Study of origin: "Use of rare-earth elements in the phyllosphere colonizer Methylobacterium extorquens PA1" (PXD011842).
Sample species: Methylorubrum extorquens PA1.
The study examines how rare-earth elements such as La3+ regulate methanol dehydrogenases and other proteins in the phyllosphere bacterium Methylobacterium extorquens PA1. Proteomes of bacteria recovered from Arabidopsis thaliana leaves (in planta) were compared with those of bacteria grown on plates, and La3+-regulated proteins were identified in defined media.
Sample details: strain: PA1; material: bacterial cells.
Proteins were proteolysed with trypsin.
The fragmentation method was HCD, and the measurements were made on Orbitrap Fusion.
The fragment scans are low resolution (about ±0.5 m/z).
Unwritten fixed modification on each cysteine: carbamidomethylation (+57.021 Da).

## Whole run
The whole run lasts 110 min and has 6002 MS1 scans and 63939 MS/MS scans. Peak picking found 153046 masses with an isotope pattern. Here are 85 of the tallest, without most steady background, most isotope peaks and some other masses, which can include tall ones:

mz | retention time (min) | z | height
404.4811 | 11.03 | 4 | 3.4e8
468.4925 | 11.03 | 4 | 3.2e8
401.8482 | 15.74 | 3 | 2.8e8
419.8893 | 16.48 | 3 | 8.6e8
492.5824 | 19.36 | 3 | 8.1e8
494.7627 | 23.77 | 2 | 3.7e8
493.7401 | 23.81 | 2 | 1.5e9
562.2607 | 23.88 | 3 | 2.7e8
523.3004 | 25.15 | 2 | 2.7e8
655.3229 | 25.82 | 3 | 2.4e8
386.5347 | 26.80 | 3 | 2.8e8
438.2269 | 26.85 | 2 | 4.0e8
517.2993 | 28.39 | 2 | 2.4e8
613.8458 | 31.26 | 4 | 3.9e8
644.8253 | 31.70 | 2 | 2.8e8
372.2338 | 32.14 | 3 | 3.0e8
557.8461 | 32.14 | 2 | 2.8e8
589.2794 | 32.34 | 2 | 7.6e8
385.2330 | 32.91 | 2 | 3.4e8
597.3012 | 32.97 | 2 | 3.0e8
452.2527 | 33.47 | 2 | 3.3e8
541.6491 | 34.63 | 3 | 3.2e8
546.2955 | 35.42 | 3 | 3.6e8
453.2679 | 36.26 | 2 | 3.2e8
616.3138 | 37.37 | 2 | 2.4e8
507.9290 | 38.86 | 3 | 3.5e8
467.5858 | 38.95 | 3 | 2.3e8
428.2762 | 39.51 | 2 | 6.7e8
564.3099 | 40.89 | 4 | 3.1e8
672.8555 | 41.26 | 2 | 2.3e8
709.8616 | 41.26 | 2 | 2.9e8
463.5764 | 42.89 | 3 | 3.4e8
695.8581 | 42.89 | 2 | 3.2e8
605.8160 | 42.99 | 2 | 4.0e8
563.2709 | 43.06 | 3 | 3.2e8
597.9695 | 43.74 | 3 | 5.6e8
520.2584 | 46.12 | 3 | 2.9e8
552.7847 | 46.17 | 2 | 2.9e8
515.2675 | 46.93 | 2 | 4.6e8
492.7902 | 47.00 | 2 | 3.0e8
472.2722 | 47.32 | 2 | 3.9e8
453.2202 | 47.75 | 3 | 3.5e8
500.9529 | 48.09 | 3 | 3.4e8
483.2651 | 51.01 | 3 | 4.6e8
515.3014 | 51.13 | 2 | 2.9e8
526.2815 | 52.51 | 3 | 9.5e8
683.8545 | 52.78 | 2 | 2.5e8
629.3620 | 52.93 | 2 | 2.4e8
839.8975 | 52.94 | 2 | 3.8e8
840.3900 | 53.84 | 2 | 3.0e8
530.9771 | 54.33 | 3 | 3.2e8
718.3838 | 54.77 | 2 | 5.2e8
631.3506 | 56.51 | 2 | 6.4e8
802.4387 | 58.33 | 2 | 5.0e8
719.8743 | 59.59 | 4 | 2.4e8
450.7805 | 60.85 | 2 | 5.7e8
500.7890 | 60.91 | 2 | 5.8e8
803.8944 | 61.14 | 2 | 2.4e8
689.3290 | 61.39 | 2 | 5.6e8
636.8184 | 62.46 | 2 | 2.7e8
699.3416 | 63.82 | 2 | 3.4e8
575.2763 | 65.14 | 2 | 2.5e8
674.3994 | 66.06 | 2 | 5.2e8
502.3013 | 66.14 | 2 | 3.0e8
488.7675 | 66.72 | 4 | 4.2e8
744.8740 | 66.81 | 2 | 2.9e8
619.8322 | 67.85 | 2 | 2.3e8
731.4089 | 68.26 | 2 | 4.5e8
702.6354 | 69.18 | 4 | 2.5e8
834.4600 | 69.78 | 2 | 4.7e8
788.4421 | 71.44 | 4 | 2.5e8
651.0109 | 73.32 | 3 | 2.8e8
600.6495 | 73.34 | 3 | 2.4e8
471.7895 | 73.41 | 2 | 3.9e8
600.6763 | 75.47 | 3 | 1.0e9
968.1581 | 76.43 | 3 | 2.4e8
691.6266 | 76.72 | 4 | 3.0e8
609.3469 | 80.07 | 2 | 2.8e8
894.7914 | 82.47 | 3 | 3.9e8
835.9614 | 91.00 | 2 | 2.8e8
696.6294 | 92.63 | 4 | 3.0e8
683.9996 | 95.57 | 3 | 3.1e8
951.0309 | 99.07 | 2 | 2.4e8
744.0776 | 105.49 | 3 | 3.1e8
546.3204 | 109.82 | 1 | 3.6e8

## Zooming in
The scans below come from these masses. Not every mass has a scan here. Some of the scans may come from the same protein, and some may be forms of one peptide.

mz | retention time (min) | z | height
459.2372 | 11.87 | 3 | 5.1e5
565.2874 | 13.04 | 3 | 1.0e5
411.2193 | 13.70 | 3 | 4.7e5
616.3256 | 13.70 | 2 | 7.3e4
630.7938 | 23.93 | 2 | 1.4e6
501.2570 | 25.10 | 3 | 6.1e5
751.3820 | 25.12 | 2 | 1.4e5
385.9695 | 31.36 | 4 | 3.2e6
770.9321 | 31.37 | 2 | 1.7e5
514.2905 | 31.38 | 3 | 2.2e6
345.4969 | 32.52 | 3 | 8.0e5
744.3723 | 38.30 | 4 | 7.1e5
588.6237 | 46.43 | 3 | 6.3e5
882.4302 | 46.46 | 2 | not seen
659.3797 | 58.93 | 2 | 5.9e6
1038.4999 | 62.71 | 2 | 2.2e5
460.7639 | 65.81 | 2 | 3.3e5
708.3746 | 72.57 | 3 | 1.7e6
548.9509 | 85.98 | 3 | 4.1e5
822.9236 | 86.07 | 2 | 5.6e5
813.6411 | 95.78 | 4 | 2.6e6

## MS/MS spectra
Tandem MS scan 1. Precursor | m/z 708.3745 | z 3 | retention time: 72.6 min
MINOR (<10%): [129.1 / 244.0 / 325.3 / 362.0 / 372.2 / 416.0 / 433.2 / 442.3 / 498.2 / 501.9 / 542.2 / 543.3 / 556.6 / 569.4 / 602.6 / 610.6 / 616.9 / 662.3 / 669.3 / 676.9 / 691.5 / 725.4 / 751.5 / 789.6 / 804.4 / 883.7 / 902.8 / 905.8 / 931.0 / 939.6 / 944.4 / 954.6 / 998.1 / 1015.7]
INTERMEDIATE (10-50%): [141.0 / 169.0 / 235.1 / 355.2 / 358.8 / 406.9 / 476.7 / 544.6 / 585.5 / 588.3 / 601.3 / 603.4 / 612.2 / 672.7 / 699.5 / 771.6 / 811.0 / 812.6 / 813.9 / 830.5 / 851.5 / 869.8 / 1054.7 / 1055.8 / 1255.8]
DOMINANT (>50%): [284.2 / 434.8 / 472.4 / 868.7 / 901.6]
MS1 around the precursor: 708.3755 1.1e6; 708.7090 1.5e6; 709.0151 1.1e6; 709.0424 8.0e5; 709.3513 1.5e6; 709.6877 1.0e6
Candidate: RLEAMAASAPADAPWLPTVR, near certain
Protein: Cytochrome c-type biogenesis protein CycH (cycH, A0A2N9AV74, Methylorubrum extorquens)
Peak labels: 129.1 -> a1, 416.0 -> b8++, 434.8 -> y7++, 472.4 -> y4, 585.5 -> y5, 601.3 -> b5, 612.2 -> y11++, 676.9 -> b14++, 725.4 -> b7-H2O, 771.6 -> y6, 812.6 -> b8-H2O, 830.5 -> b8, 868.7 -> y7, 869.8 -> y7 iso1, 883.7 -> b9-H2O, 901.6 -> b9, 902.8 -> b9 iso1, 939.6 -> y8, 1054.7 -> y9, 1255.8 -> b13

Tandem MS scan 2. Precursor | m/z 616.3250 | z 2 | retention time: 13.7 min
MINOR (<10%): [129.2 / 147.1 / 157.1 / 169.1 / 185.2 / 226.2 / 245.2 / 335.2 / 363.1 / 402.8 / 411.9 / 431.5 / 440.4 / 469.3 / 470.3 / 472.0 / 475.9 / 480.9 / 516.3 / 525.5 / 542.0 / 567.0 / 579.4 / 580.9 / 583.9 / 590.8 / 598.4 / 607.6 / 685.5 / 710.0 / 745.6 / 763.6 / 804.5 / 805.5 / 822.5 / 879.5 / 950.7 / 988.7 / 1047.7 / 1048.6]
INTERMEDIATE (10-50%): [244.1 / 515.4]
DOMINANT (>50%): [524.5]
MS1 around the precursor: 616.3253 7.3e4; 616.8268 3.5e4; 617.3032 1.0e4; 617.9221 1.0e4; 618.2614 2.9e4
Candidate: ALPAGHSEPQPK, near certain
Protein: Polyhydroxyalkanoate depolymerase (KEC54_03285, A0AAX3WGD9, Methylorubrum extorquens)
Peak labels: 129.2 -> y1-H2O, 157.1 -> a2, 185.2 -> b2, 226.2 -> y2-H2O, 244.1 -> y2, 402.8 -> y7-H2O++, 440.4 -> y8++, 469.3 -> y4, 470.3 -> y4 iso1, 475.9 -> y9++, 515.4 -> y10-H2O++, 524.5 -> y10++, 580.9 -> y11++, 598.4 -> y5, 685.5 -> y6, 804.5 -> y7-H2O, 822.5 -> y7, 879.5 -> y8, 988.7 -> b10, 1047.7 -> y10, 1048.6 -> y10 iso1

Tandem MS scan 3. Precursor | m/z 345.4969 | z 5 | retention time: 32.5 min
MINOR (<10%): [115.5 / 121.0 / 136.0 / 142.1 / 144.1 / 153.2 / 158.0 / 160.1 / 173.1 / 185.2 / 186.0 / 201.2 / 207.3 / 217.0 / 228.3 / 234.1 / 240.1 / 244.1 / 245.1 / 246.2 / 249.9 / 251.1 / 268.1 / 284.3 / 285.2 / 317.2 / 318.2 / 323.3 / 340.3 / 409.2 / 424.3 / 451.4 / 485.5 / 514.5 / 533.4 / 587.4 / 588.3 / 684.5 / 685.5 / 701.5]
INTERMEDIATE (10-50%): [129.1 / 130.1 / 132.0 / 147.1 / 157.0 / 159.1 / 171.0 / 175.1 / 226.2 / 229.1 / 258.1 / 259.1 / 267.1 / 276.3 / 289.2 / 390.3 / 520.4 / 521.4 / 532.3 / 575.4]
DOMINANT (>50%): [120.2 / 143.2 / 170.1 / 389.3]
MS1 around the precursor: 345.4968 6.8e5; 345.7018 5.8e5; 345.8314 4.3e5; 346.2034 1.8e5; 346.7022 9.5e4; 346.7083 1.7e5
Candidate: none found

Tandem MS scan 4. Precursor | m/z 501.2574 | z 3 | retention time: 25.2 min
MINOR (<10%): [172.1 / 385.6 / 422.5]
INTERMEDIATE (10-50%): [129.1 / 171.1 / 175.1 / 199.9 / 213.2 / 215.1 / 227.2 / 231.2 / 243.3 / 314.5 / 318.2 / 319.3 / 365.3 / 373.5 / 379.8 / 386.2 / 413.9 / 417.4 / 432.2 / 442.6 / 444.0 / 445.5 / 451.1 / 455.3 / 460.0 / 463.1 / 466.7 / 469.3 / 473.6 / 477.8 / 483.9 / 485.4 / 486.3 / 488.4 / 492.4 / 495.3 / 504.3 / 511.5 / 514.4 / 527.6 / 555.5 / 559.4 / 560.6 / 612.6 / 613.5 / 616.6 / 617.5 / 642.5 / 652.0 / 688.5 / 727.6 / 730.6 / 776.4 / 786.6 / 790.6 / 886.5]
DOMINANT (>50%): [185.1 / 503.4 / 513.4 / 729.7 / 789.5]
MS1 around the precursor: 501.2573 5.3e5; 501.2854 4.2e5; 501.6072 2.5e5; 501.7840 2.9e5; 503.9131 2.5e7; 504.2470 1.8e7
Candidate: RSPTAVNCLAQER, near certain
Protein: Polyhydroxyalkanoate depolymerase (KEC54_03285, A0AAX3WGD9, Methylorubrum extorquens)
Peak labels: 175.1 -> y1, 432.2 -> y3, 444.0 -> b8++, 485.4 -> y4-H2O or a5, 503.4 -> y4, 504.3 -> y4 iso1, 513.4 -> b5, 612.6 -> b6, 613.5 -> b6 iso1, 616.6 -> y5, 617.5 -> y5 iso1, 776.4 -> y6, 886.5 -> b8

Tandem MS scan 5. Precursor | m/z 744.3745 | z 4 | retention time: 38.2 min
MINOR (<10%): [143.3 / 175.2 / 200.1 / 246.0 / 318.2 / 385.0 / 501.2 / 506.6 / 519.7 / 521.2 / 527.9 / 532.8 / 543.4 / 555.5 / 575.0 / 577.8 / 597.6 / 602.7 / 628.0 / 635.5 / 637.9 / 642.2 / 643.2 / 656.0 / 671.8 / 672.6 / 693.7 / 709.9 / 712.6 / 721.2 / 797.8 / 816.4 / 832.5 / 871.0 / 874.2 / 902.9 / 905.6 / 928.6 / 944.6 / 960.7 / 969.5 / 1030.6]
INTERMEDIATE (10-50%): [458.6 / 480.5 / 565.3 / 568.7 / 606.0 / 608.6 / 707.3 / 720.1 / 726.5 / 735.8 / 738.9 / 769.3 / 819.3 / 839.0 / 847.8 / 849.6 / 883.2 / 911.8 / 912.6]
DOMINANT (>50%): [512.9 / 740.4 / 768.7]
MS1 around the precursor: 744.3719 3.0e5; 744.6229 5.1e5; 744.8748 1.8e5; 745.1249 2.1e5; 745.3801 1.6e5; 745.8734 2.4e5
Candidate: FDAQAHELGLAGAGTPPPKAENSEKPGER, near certain
Protein: Cytochrome c-type biogenesis protein CycH (cycH, A0A2N9AV74, Methylorubrum extorquens)
Peak labels: 175.2 -> y1, 512.9 -> y14+++, 606.0 -> b12++, 726.5 -> y22+++, 740.4 -> p-H2O++++, 768.7 -> y14++, 769.3 -> b16++ or y23+++, 819.3 -> y15++, 847.8 -> y16++, 883.2 -> y17++, 911.8 -> y18++, 912.6 -> b8, 969.5 -> b9

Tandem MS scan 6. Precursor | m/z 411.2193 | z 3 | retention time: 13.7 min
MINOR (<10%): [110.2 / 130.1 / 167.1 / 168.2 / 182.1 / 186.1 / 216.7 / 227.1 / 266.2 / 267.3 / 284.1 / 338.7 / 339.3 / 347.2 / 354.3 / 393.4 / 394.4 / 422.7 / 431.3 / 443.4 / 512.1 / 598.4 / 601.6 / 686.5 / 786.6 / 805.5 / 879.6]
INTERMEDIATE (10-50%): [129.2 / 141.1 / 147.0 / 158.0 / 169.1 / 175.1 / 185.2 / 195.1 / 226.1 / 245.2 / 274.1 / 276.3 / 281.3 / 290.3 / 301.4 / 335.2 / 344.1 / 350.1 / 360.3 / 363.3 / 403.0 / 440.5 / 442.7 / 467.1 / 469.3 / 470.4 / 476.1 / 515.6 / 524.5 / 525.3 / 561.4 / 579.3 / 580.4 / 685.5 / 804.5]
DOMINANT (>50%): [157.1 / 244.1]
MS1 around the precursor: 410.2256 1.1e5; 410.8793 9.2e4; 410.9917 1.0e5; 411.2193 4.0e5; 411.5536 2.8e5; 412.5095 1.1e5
The same neutral mass as scan 2, in a different charge state and at about the same time. Recurring here: that scan's y2, y4, y5, y6, y8, y8++, y9++ and y10++.
Candidate: ALPAGHSEPQPK, near certain
Protein: Polyhydroxyalkanoate depolymerase (KEC54_03285, A0AAX3WGD9, Methylorubrum extorquens)
Peak labels: 110.2 -> imm(H), 129.2 -> y1-H2O, 147.0 -> y1, 157.1 -> a2, 167.1 -> b2-H2O, 185.2 -> b2, 226.1 -> y2-H2O, 244.1 -> y2, 274.1 -> b6++, 335.2 -> b4-H2O, 350.1 -> y10+++, 354.3 -> y3-H2O, 440.5 -> y8++, 469.3 -> y4, 470.4 -> y4 iso1, 476.1 -> y9++, 524.5 -> y10++, 598.4 -> y5, 685.5 -> y6, 686.5 -> y6 iso1, 879.6 -> y8

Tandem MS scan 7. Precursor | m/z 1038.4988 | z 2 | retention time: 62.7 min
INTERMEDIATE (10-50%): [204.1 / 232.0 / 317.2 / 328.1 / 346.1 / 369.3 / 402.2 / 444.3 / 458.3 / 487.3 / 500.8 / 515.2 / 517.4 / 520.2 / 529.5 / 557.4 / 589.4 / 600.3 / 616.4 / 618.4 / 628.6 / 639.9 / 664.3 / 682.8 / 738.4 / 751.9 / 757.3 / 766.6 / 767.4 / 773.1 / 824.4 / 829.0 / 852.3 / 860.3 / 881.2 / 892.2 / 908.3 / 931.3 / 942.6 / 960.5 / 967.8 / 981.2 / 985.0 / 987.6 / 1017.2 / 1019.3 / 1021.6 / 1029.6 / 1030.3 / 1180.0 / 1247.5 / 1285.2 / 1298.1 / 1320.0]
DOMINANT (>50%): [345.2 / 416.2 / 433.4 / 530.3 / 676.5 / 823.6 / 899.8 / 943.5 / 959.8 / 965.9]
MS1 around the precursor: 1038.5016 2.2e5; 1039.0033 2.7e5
Candidate: CAILAVEGENDDISGVGQTK, near certain
Protein: Polyhydroxyalkanoate depolymerase (KEC54_03285, A0AAX3WGD9, Methylorubrum extorquens)
Peak labels: 204.1 -> a2, 232.0 -> b2, 317.2 -> a3, 345.2 -> b3, 433.4 -> y4, 458.3 -> b4, 529.5 -> b5, 589.4 -> y6, 600.3 -> a6, 628.6 -> b6, 676.5 -> y7, 757.3 -> b7, 943.5 -> b9, 1029.6 -> p-H2O++

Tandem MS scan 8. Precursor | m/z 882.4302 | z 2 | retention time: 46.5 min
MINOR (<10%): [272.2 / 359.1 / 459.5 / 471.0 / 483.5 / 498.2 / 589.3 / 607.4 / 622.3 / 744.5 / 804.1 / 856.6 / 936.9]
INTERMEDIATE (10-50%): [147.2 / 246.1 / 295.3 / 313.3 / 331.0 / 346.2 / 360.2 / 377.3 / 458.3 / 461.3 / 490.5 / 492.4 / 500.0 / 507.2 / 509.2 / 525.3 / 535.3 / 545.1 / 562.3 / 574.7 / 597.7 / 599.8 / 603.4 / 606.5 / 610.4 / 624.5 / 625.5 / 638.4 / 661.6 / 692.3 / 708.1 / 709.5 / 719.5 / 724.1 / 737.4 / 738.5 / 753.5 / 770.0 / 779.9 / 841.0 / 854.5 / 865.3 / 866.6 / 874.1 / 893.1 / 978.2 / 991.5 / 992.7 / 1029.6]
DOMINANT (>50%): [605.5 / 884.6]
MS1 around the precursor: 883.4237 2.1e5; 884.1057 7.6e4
Candidate: ASTAIDTLHSEYSGVGR, very likely
Protein: Adenylate/guanylate cyclase domain-containing protein (BK022_22745, A0A1S1P100, Methylorubrum extorquens)
Peak labels: 313.3 -> b4-H2O or y3-H2O, 331.0 -> b4 or y3, 458.3 -> y5-NH3, 603.4 -> y11++, 638.4 -> y6, 854.5 -> y8, 991.5 -> y9

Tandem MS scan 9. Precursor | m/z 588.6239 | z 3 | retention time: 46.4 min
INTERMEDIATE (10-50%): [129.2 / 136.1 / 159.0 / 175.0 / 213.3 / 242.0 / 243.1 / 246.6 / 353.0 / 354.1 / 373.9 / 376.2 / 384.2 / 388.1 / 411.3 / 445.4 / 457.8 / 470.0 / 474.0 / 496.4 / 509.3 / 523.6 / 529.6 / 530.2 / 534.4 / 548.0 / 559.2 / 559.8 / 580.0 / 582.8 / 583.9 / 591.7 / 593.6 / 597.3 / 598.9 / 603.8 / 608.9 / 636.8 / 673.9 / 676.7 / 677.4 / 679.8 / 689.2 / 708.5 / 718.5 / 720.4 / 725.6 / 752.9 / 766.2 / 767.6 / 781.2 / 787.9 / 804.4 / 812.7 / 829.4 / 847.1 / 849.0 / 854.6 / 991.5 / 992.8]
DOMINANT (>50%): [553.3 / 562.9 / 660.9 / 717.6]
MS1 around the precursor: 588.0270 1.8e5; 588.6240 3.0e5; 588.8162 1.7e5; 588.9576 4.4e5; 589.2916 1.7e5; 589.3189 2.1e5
Candidate: ASTAIDTLHSEYSGVGR, near certain
Protein: Adenylate/guanylate cyclase domain-containing protein (BK022_22745, A0A1S1P100, Methylorubrum extorquens)
Peak labels: 136.1 -> imm(Y), 159.0 -> b2, 175.0 -> y1, 242.0 -> b3-H2O, 384.2 -> y7++, 388.1 -> y4, 496.4 -> y9++, 553.3 -> y10++, 559.2 -> b6, 582.8 -> p-H2O+++, 603.8 -> y11++, 660.9 -> y12++, 679.8 -> b13-H2O++, 689.2 -> b13++, 717.6 -> y13++ or b14++, 752.9 -> y14++, 847.1 -> y16++, 991.5 -> y9

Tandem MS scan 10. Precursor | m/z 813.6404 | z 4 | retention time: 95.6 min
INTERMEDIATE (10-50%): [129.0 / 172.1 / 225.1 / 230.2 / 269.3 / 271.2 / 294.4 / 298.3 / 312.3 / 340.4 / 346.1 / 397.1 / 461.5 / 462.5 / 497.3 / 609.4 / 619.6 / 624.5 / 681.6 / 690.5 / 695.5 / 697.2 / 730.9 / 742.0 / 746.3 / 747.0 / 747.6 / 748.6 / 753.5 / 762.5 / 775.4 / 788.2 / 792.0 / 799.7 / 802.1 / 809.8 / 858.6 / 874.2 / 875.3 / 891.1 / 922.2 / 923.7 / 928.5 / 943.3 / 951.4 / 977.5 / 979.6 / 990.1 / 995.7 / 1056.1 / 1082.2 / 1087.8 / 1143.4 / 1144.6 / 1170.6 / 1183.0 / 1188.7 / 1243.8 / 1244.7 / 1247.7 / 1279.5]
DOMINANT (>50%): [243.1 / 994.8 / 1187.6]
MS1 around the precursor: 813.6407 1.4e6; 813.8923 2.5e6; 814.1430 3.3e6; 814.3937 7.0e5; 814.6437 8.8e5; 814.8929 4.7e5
Candidate: no peptide assigned

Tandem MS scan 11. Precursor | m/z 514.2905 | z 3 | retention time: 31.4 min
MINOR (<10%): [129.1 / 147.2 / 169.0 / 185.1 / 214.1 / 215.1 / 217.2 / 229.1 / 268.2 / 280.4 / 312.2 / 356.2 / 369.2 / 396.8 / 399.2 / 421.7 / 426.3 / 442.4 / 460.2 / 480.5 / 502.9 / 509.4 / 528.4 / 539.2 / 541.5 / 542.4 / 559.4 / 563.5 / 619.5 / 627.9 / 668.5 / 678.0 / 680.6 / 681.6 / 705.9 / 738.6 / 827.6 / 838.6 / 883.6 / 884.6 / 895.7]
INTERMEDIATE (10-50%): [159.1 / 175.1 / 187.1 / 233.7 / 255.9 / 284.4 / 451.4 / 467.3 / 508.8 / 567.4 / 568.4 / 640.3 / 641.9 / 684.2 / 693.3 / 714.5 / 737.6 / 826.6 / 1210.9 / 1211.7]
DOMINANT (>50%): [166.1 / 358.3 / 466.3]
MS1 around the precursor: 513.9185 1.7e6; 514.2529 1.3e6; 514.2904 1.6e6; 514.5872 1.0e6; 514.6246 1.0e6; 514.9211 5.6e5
Candidate: IQRLEADGVIDRR, near certain
Protein: Transcriptional regulator (BK022_20520, A0A1S1P245, Methylorubrum extorquens)
Peak labels: 166.1 -> y2++, 175.1 -> y1, 214.1 -> a2, 280.4 -> y4++, 356.2 -> b6++, 358.3 -> y6++, 442.4 -> b8++ or y8-H2O++, 451.4 -> y8++, 541.5 -> y4-H2O, 542.4 -> y4-NH3, 559.4 -> y4, 563.5 -> y10-H2O++, 640.3 -> b5, 684.2 -> b12++, 714.5 -> y12++, 826.6 -> b7, 827.6 -> b7 iso1, 883.6 -> b8, 1210.9 -> b11, 1211.7 -> b11 iso1

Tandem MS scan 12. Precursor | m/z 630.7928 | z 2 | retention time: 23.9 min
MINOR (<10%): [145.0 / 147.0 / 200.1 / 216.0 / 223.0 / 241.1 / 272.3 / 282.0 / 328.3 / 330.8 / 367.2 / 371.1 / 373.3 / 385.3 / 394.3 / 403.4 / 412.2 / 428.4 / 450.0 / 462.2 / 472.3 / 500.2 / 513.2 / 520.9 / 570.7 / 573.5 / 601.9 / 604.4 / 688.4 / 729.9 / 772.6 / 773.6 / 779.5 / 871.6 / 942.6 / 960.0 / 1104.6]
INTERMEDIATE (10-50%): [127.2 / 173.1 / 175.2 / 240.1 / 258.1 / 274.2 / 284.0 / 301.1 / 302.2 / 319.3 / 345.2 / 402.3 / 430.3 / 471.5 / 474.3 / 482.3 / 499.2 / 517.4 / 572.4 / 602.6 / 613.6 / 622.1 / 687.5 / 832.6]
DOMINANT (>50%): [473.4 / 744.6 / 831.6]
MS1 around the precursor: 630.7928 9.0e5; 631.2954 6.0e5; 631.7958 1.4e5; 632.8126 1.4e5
Candidate: GDEQSGDVAGAVR, near certain
Protein: Cytochrome c-type biogenesis protein CycH (cycH, A0A2N9AV74, Methylorubrum extorquens)
Peak labels: 145.0 -> a2, 173.1 -> b2, 175.2 -> y1, 274.2 -> a3 or y2, 284.0 -> b3-H2O, 302.2 -> b3, 328.3 -> y3-NH3, 345.2 -> y3, 385.3 -> y4-NH3, 402.3 -> y4, 403.4 -> y4 iso1, 412.2 -> b4-H2O, 430.3 -> b4, 471.5 -> y10-H2O++, 473.4 -> y5, 474.3 -> y5 iso1, 499.2 -> b5-H2O, 517.4 -> b5, 572.4 -> y6, 573.5 -> y6 iso1, 602.6 -> y12++, 622.1 -> p-H2O++, 687.5 -> y7, 688.4 -> y7 iso1, 744.6 -> y8, 831.6 -> y9, 832.6 -> y9 iso1, 942.6 -> y10-NH3

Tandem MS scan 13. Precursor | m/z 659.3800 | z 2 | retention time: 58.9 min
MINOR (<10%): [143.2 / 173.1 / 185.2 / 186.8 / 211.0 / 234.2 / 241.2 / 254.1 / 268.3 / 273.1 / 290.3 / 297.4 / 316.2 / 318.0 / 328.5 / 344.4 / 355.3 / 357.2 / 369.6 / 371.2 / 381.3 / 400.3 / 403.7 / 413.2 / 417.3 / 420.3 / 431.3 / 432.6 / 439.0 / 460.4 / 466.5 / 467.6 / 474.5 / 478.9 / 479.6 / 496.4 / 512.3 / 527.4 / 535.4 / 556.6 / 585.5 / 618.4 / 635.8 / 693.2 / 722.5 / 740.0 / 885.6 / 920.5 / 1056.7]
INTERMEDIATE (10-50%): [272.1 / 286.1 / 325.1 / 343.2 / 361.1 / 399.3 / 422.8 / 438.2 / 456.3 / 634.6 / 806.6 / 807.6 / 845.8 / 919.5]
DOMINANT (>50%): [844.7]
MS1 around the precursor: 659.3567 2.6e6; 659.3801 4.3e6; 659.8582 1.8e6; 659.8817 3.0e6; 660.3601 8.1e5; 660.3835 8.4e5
Candidate: STTALPLPAPPPR, near certain
Protein: Transcriptional regulator (BK022_20520, A0A1S1P245, Methylorubrum extorquens)
Peak labels: 272.1 -> y2 or b3-H2O, 290.3 -> b3, 318.0 -> y6++, 343.2 -> b4-H2O, 361.1 -> b4, 369.6 -> y3, 422.8 -> y8++, 456.3 -> b5-H2O, 466.5 -> y4, 474.5 -> b5, 479.6 -> y9++, 556.6 -> y11-H2O++, 634.6 -> y6, 635.8 -> y6 iso1, 844.7 -> y8, 845.8 -> y8 iso1

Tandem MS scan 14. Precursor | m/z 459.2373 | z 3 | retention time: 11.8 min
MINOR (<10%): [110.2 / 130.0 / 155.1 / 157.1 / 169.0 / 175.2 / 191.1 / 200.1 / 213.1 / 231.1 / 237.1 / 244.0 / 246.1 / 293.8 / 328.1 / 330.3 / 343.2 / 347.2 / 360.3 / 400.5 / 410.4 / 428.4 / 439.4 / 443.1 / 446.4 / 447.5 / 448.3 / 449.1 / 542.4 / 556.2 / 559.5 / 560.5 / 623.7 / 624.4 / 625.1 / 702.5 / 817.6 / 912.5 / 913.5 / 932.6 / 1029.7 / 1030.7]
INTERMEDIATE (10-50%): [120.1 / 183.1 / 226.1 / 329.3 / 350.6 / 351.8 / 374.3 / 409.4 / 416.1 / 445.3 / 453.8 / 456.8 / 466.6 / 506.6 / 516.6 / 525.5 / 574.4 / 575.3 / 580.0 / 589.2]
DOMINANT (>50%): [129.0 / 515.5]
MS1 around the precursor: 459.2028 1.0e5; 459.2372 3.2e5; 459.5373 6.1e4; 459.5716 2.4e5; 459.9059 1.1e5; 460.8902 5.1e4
Candidate: KAFPDDKEAQAR, near certain
Protein: a variant or close relative of Cytochrome c-type biogenesis protein CycH (cycH, A0A2N9AV74, Methylorubrum extorquens)
Peak labels: 120.1 -> imm(F), 157.1 -> y1-H2O, 175.2 -> y1, 183.1 -> b2-NH3, 200.1 -> b2, 246.1 -> y2, 347.2 -> b3, 351.8 -> y6++, 374.3 -> y3, 400.5 -> y7-H2O++, 409.4 -> y7++, 445.3 -> y4, 446.4 -> y4 iso1, 466.6 -> b8++ or y8++, 515.5 -> y9++, 542.4 -> b5-NH3, 559.5 -> b5, 574.4 -> y5, 575.3 -> y5 iso1, 580.0 -> y10-H2O++, 589.2 -> y10++, 624.4 -> y11++, 702.5 -> y6, 817.6 -> y7, 932.6 -> y8, 1029.7 -> y9

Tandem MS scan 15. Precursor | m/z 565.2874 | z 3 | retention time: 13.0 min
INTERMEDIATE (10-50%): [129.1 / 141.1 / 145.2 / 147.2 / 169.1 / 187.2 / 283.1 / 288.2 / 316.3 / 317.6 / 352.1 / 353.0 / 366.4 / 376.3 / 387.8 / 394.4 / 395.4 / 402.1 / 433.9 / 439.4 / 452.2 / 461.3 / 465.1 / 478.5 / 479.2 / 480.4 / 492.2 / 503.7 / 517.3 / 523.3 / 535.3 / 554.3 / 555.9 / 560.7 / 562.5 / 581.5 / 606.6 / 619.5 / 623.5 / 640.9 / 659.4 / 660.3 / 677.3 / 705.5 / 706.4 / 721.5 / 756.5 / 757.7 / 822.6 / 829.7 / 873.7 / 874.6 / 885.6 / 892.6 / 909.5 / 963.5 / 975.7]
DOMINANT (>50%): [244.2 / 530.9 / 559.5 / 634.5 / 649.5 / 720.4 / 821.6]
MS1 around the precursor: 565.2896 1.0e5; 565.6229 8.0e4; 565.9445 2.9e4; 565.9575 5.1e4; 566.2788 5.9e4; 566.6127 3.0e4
Candidate: HGPKDVPAATASTGEQK, near certain
Protein: DNA replication and repair protein RecF (recF, B7L002, Methylorubrum extorquens)
Peak labels: 147.2 -> y1, 366.4 -> b7++, 402.1 -> b8++, 461.3 -> y4, 530.9 -> y11++, 559.5 -> p-H2O+++, 562.5 -> y5, 634.5 -> b6, 649.5 -> y6, 720.4 -> y7, 721.5 -> y7 iso1, 821.6 -> y8, 822.6 -> y8 iso1, 873.7 -> b9, 892.6 -> y9, 963.5 -> y10

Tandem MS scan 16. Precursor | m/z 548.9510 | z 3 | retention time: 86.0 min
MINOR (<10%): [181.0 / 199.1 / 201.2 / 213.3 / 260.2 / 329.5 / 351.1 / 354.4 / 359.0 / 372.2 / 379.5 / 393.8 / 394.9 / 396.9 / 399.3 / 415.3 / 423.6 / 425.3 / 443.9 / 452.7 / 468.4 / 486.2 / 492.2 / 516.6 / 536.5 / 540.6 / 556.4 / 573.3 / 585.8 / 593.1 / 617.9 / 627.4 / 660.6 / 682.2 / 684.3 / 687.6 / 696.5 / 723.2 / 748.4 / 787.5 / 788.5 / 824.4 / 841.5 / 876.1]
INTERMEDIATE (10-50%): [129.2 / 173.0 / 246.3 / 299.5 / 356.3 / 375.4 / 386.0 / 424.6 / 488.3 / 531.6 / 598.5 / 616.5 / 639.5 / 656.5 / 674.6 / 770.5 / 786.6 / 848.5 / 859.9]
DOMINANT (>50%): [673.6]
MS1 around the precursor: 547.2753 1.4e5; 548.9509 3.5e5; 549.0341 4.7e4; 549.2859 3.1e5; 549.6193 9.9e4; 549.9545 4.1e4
Candidate: AGAQDLMTAIGQIEAR, near certain
Protein: Cytochrome c-type biogenesis protein CycH (cycH, A0A2N9AV74, Methylorubrum extorquens)
Peak labels: 129.2 -> b2, 246.3 -> y2, 375.4 -> y3, 386.0 -> b8-H2O++, 415.3 -> a5, 488.3 -> y4, 556.4 -> b6, 598.5 -> y5-H2O, 616.5 -> y5, 656.5 -> y6-NH3, 673.6 -> y6, 674.6 -> y6 iso1, 687.6 -> b7, 770.5 -> b8-H2O, 786.6 -> y7, 841.5 -> b9-H2O

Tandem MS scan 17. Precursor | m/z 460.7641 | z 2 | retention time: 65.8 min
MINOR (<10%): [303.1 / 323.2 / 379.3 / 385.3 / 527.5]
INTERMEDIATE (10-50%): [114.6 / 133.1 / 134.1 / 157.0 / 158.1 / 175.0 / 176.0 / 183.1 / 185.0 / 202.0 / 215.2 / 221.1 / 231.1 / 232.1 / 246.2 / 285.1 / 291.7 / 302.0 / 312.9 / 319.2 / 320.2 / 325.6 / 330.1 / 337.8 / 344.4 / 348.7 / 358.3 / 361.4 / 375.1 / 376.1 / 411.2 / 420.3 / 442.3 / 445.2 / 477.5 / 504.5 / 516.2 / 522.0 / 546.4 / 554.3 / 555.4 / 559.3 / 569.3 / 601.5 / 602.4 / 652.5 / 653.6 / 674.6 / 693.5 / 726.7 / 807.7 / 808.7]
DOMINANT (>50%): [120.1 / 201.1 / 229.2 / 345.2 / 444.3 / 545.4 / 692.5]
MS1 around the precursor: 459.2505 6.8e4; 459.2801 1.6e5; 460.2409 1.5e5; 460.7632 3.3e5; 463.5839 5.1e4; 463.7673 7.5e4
Candidate: LDFTVIGR, near certain
Protein: Adenylate/guanylate cyclase domain-containing protein (BK022_22745, A0A1S1P100, Methylorubrum extorquens)
Peak labels: 120.1 -> imm(F), 175.0 -> y1, 201.1 -> a2, 215.2 -> y2-NH3, 229.2 -> b2, 345.2 -> y3, 358.3 -> b3-H2O, 444.3 -> y4, 445.2 -> y4 iso1, 477.5 -> b4, 545.4 -> y5, 546.4 -> y5 iso1, 692.5 -> y6, 693.5 -> y6 iso1

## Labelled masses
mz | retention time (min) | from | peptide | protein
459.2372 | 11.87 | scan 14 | KAFPDDKEAQAR | a variant or close relative of cycH
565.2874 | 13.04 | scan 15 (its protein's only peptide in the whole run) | HGPKDVPAATASTGEQK | recF (rests on one peptide)
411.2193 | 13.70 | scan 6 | ALPAGHSEPQPK | Polyhydroxyalkanoate depolymerase (A0AAX3WGD9)
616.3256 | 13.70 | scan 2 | ALPAGHSEPQPK | Polyhydroxyalkanoate depolymerase (A0AAX3WGD9)
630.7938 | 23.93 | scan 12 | GDEQSGDVAGAVR | cycH
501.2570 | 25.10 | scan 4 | RSPTAVNCLAQER | Polyhydroxyalkanoate depolymerase (A0AAX3WGD9)
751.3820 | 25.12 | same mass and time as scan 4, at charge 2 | RSPTAVNCLAQER | Polyhydroxyalkanoate depolymerase (A0AAX3WGD9)
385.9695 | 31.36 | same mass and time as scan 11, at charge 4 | IQRLEADGVIDRR | Transcriptional regulator (A0A1S1P245)
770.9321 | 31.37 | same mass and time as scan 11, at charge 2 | IQRLEADGVIDRR | Transcriptional regulator (A0A1S1P245)
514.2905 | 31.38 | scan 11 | IQRLEADGVIDRR | Transcriptional regulator (A0A1S1P245)
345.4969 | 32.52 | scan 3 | unassigned | -
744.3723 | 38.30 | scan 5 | FDAQAHELGLAGAGTPPPKAENSEKPGER | cycH
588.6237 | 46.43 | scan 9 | ASTAIDTLHSEYSGVGR | Adenylate/guanylate cyclase domain-containing protein (A0A1S1P100)
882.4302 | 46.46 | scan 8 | ASTAIDTLHSEYSGVGR | Adenylate/guanylate cyclase domain-containing protein (A0A1S1P100)
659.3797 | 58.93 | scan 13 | STTALPLPAPPPR | Transcriptional regulator (A0A1S1P245)
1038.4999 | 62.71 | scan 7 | CAILAVEGENDDISGVGQTK | Polyhydroxyalkanoate depolymerase (A0AAX3WGD9)
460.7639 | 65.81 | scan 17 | LDFTVIGR | Adenylate/guanylate cyclase domain-containing protein (A0A1S1P100)
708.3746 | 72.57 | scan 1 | RLEAMAASAPADAPWLPTVR | cycH
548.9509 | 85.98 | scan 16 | AGAQDLMTAIGQIEAR | cycH
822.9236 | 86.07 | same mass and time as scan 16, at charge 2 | AGAQDLMTAIGQIEAR | cycH
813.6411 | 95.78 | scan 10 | unassigned | -

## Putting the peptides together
- Scans 1, 5, 12, 14 and 16: 5 peptides of Cytochrome c-type biogenesis protein CycH (cycH, A0A2N9AV74, Methylorubrum extorquens) or of its close relatives.
- Scans 2, 4, 6 and 7: 3 peptides of Polyhydroxyalkanoate depolymerase (KEC54_03285, A0AAX3WGD9, Methylorubrum extorquens). These scans cover residues 97-108, 216-228 and 343-362 of its 414 residues.
- Scans 8, 9 and 17: 2 peptides of Adenylate/guanylate cyclase domain-containing protein (BK022_22745, A0A1S1P100, Methylorubrum extorquens). These scans cover residues 69-85 and 352-359 of its 424 residues.
- Scans 11 and 13: 2 peptides of Transcriptional regulator (BK022_20520, A0A1S1P245, Methylorubrum extorquens). These scans cover residues 38-50 and 143-155 of its 167 residues.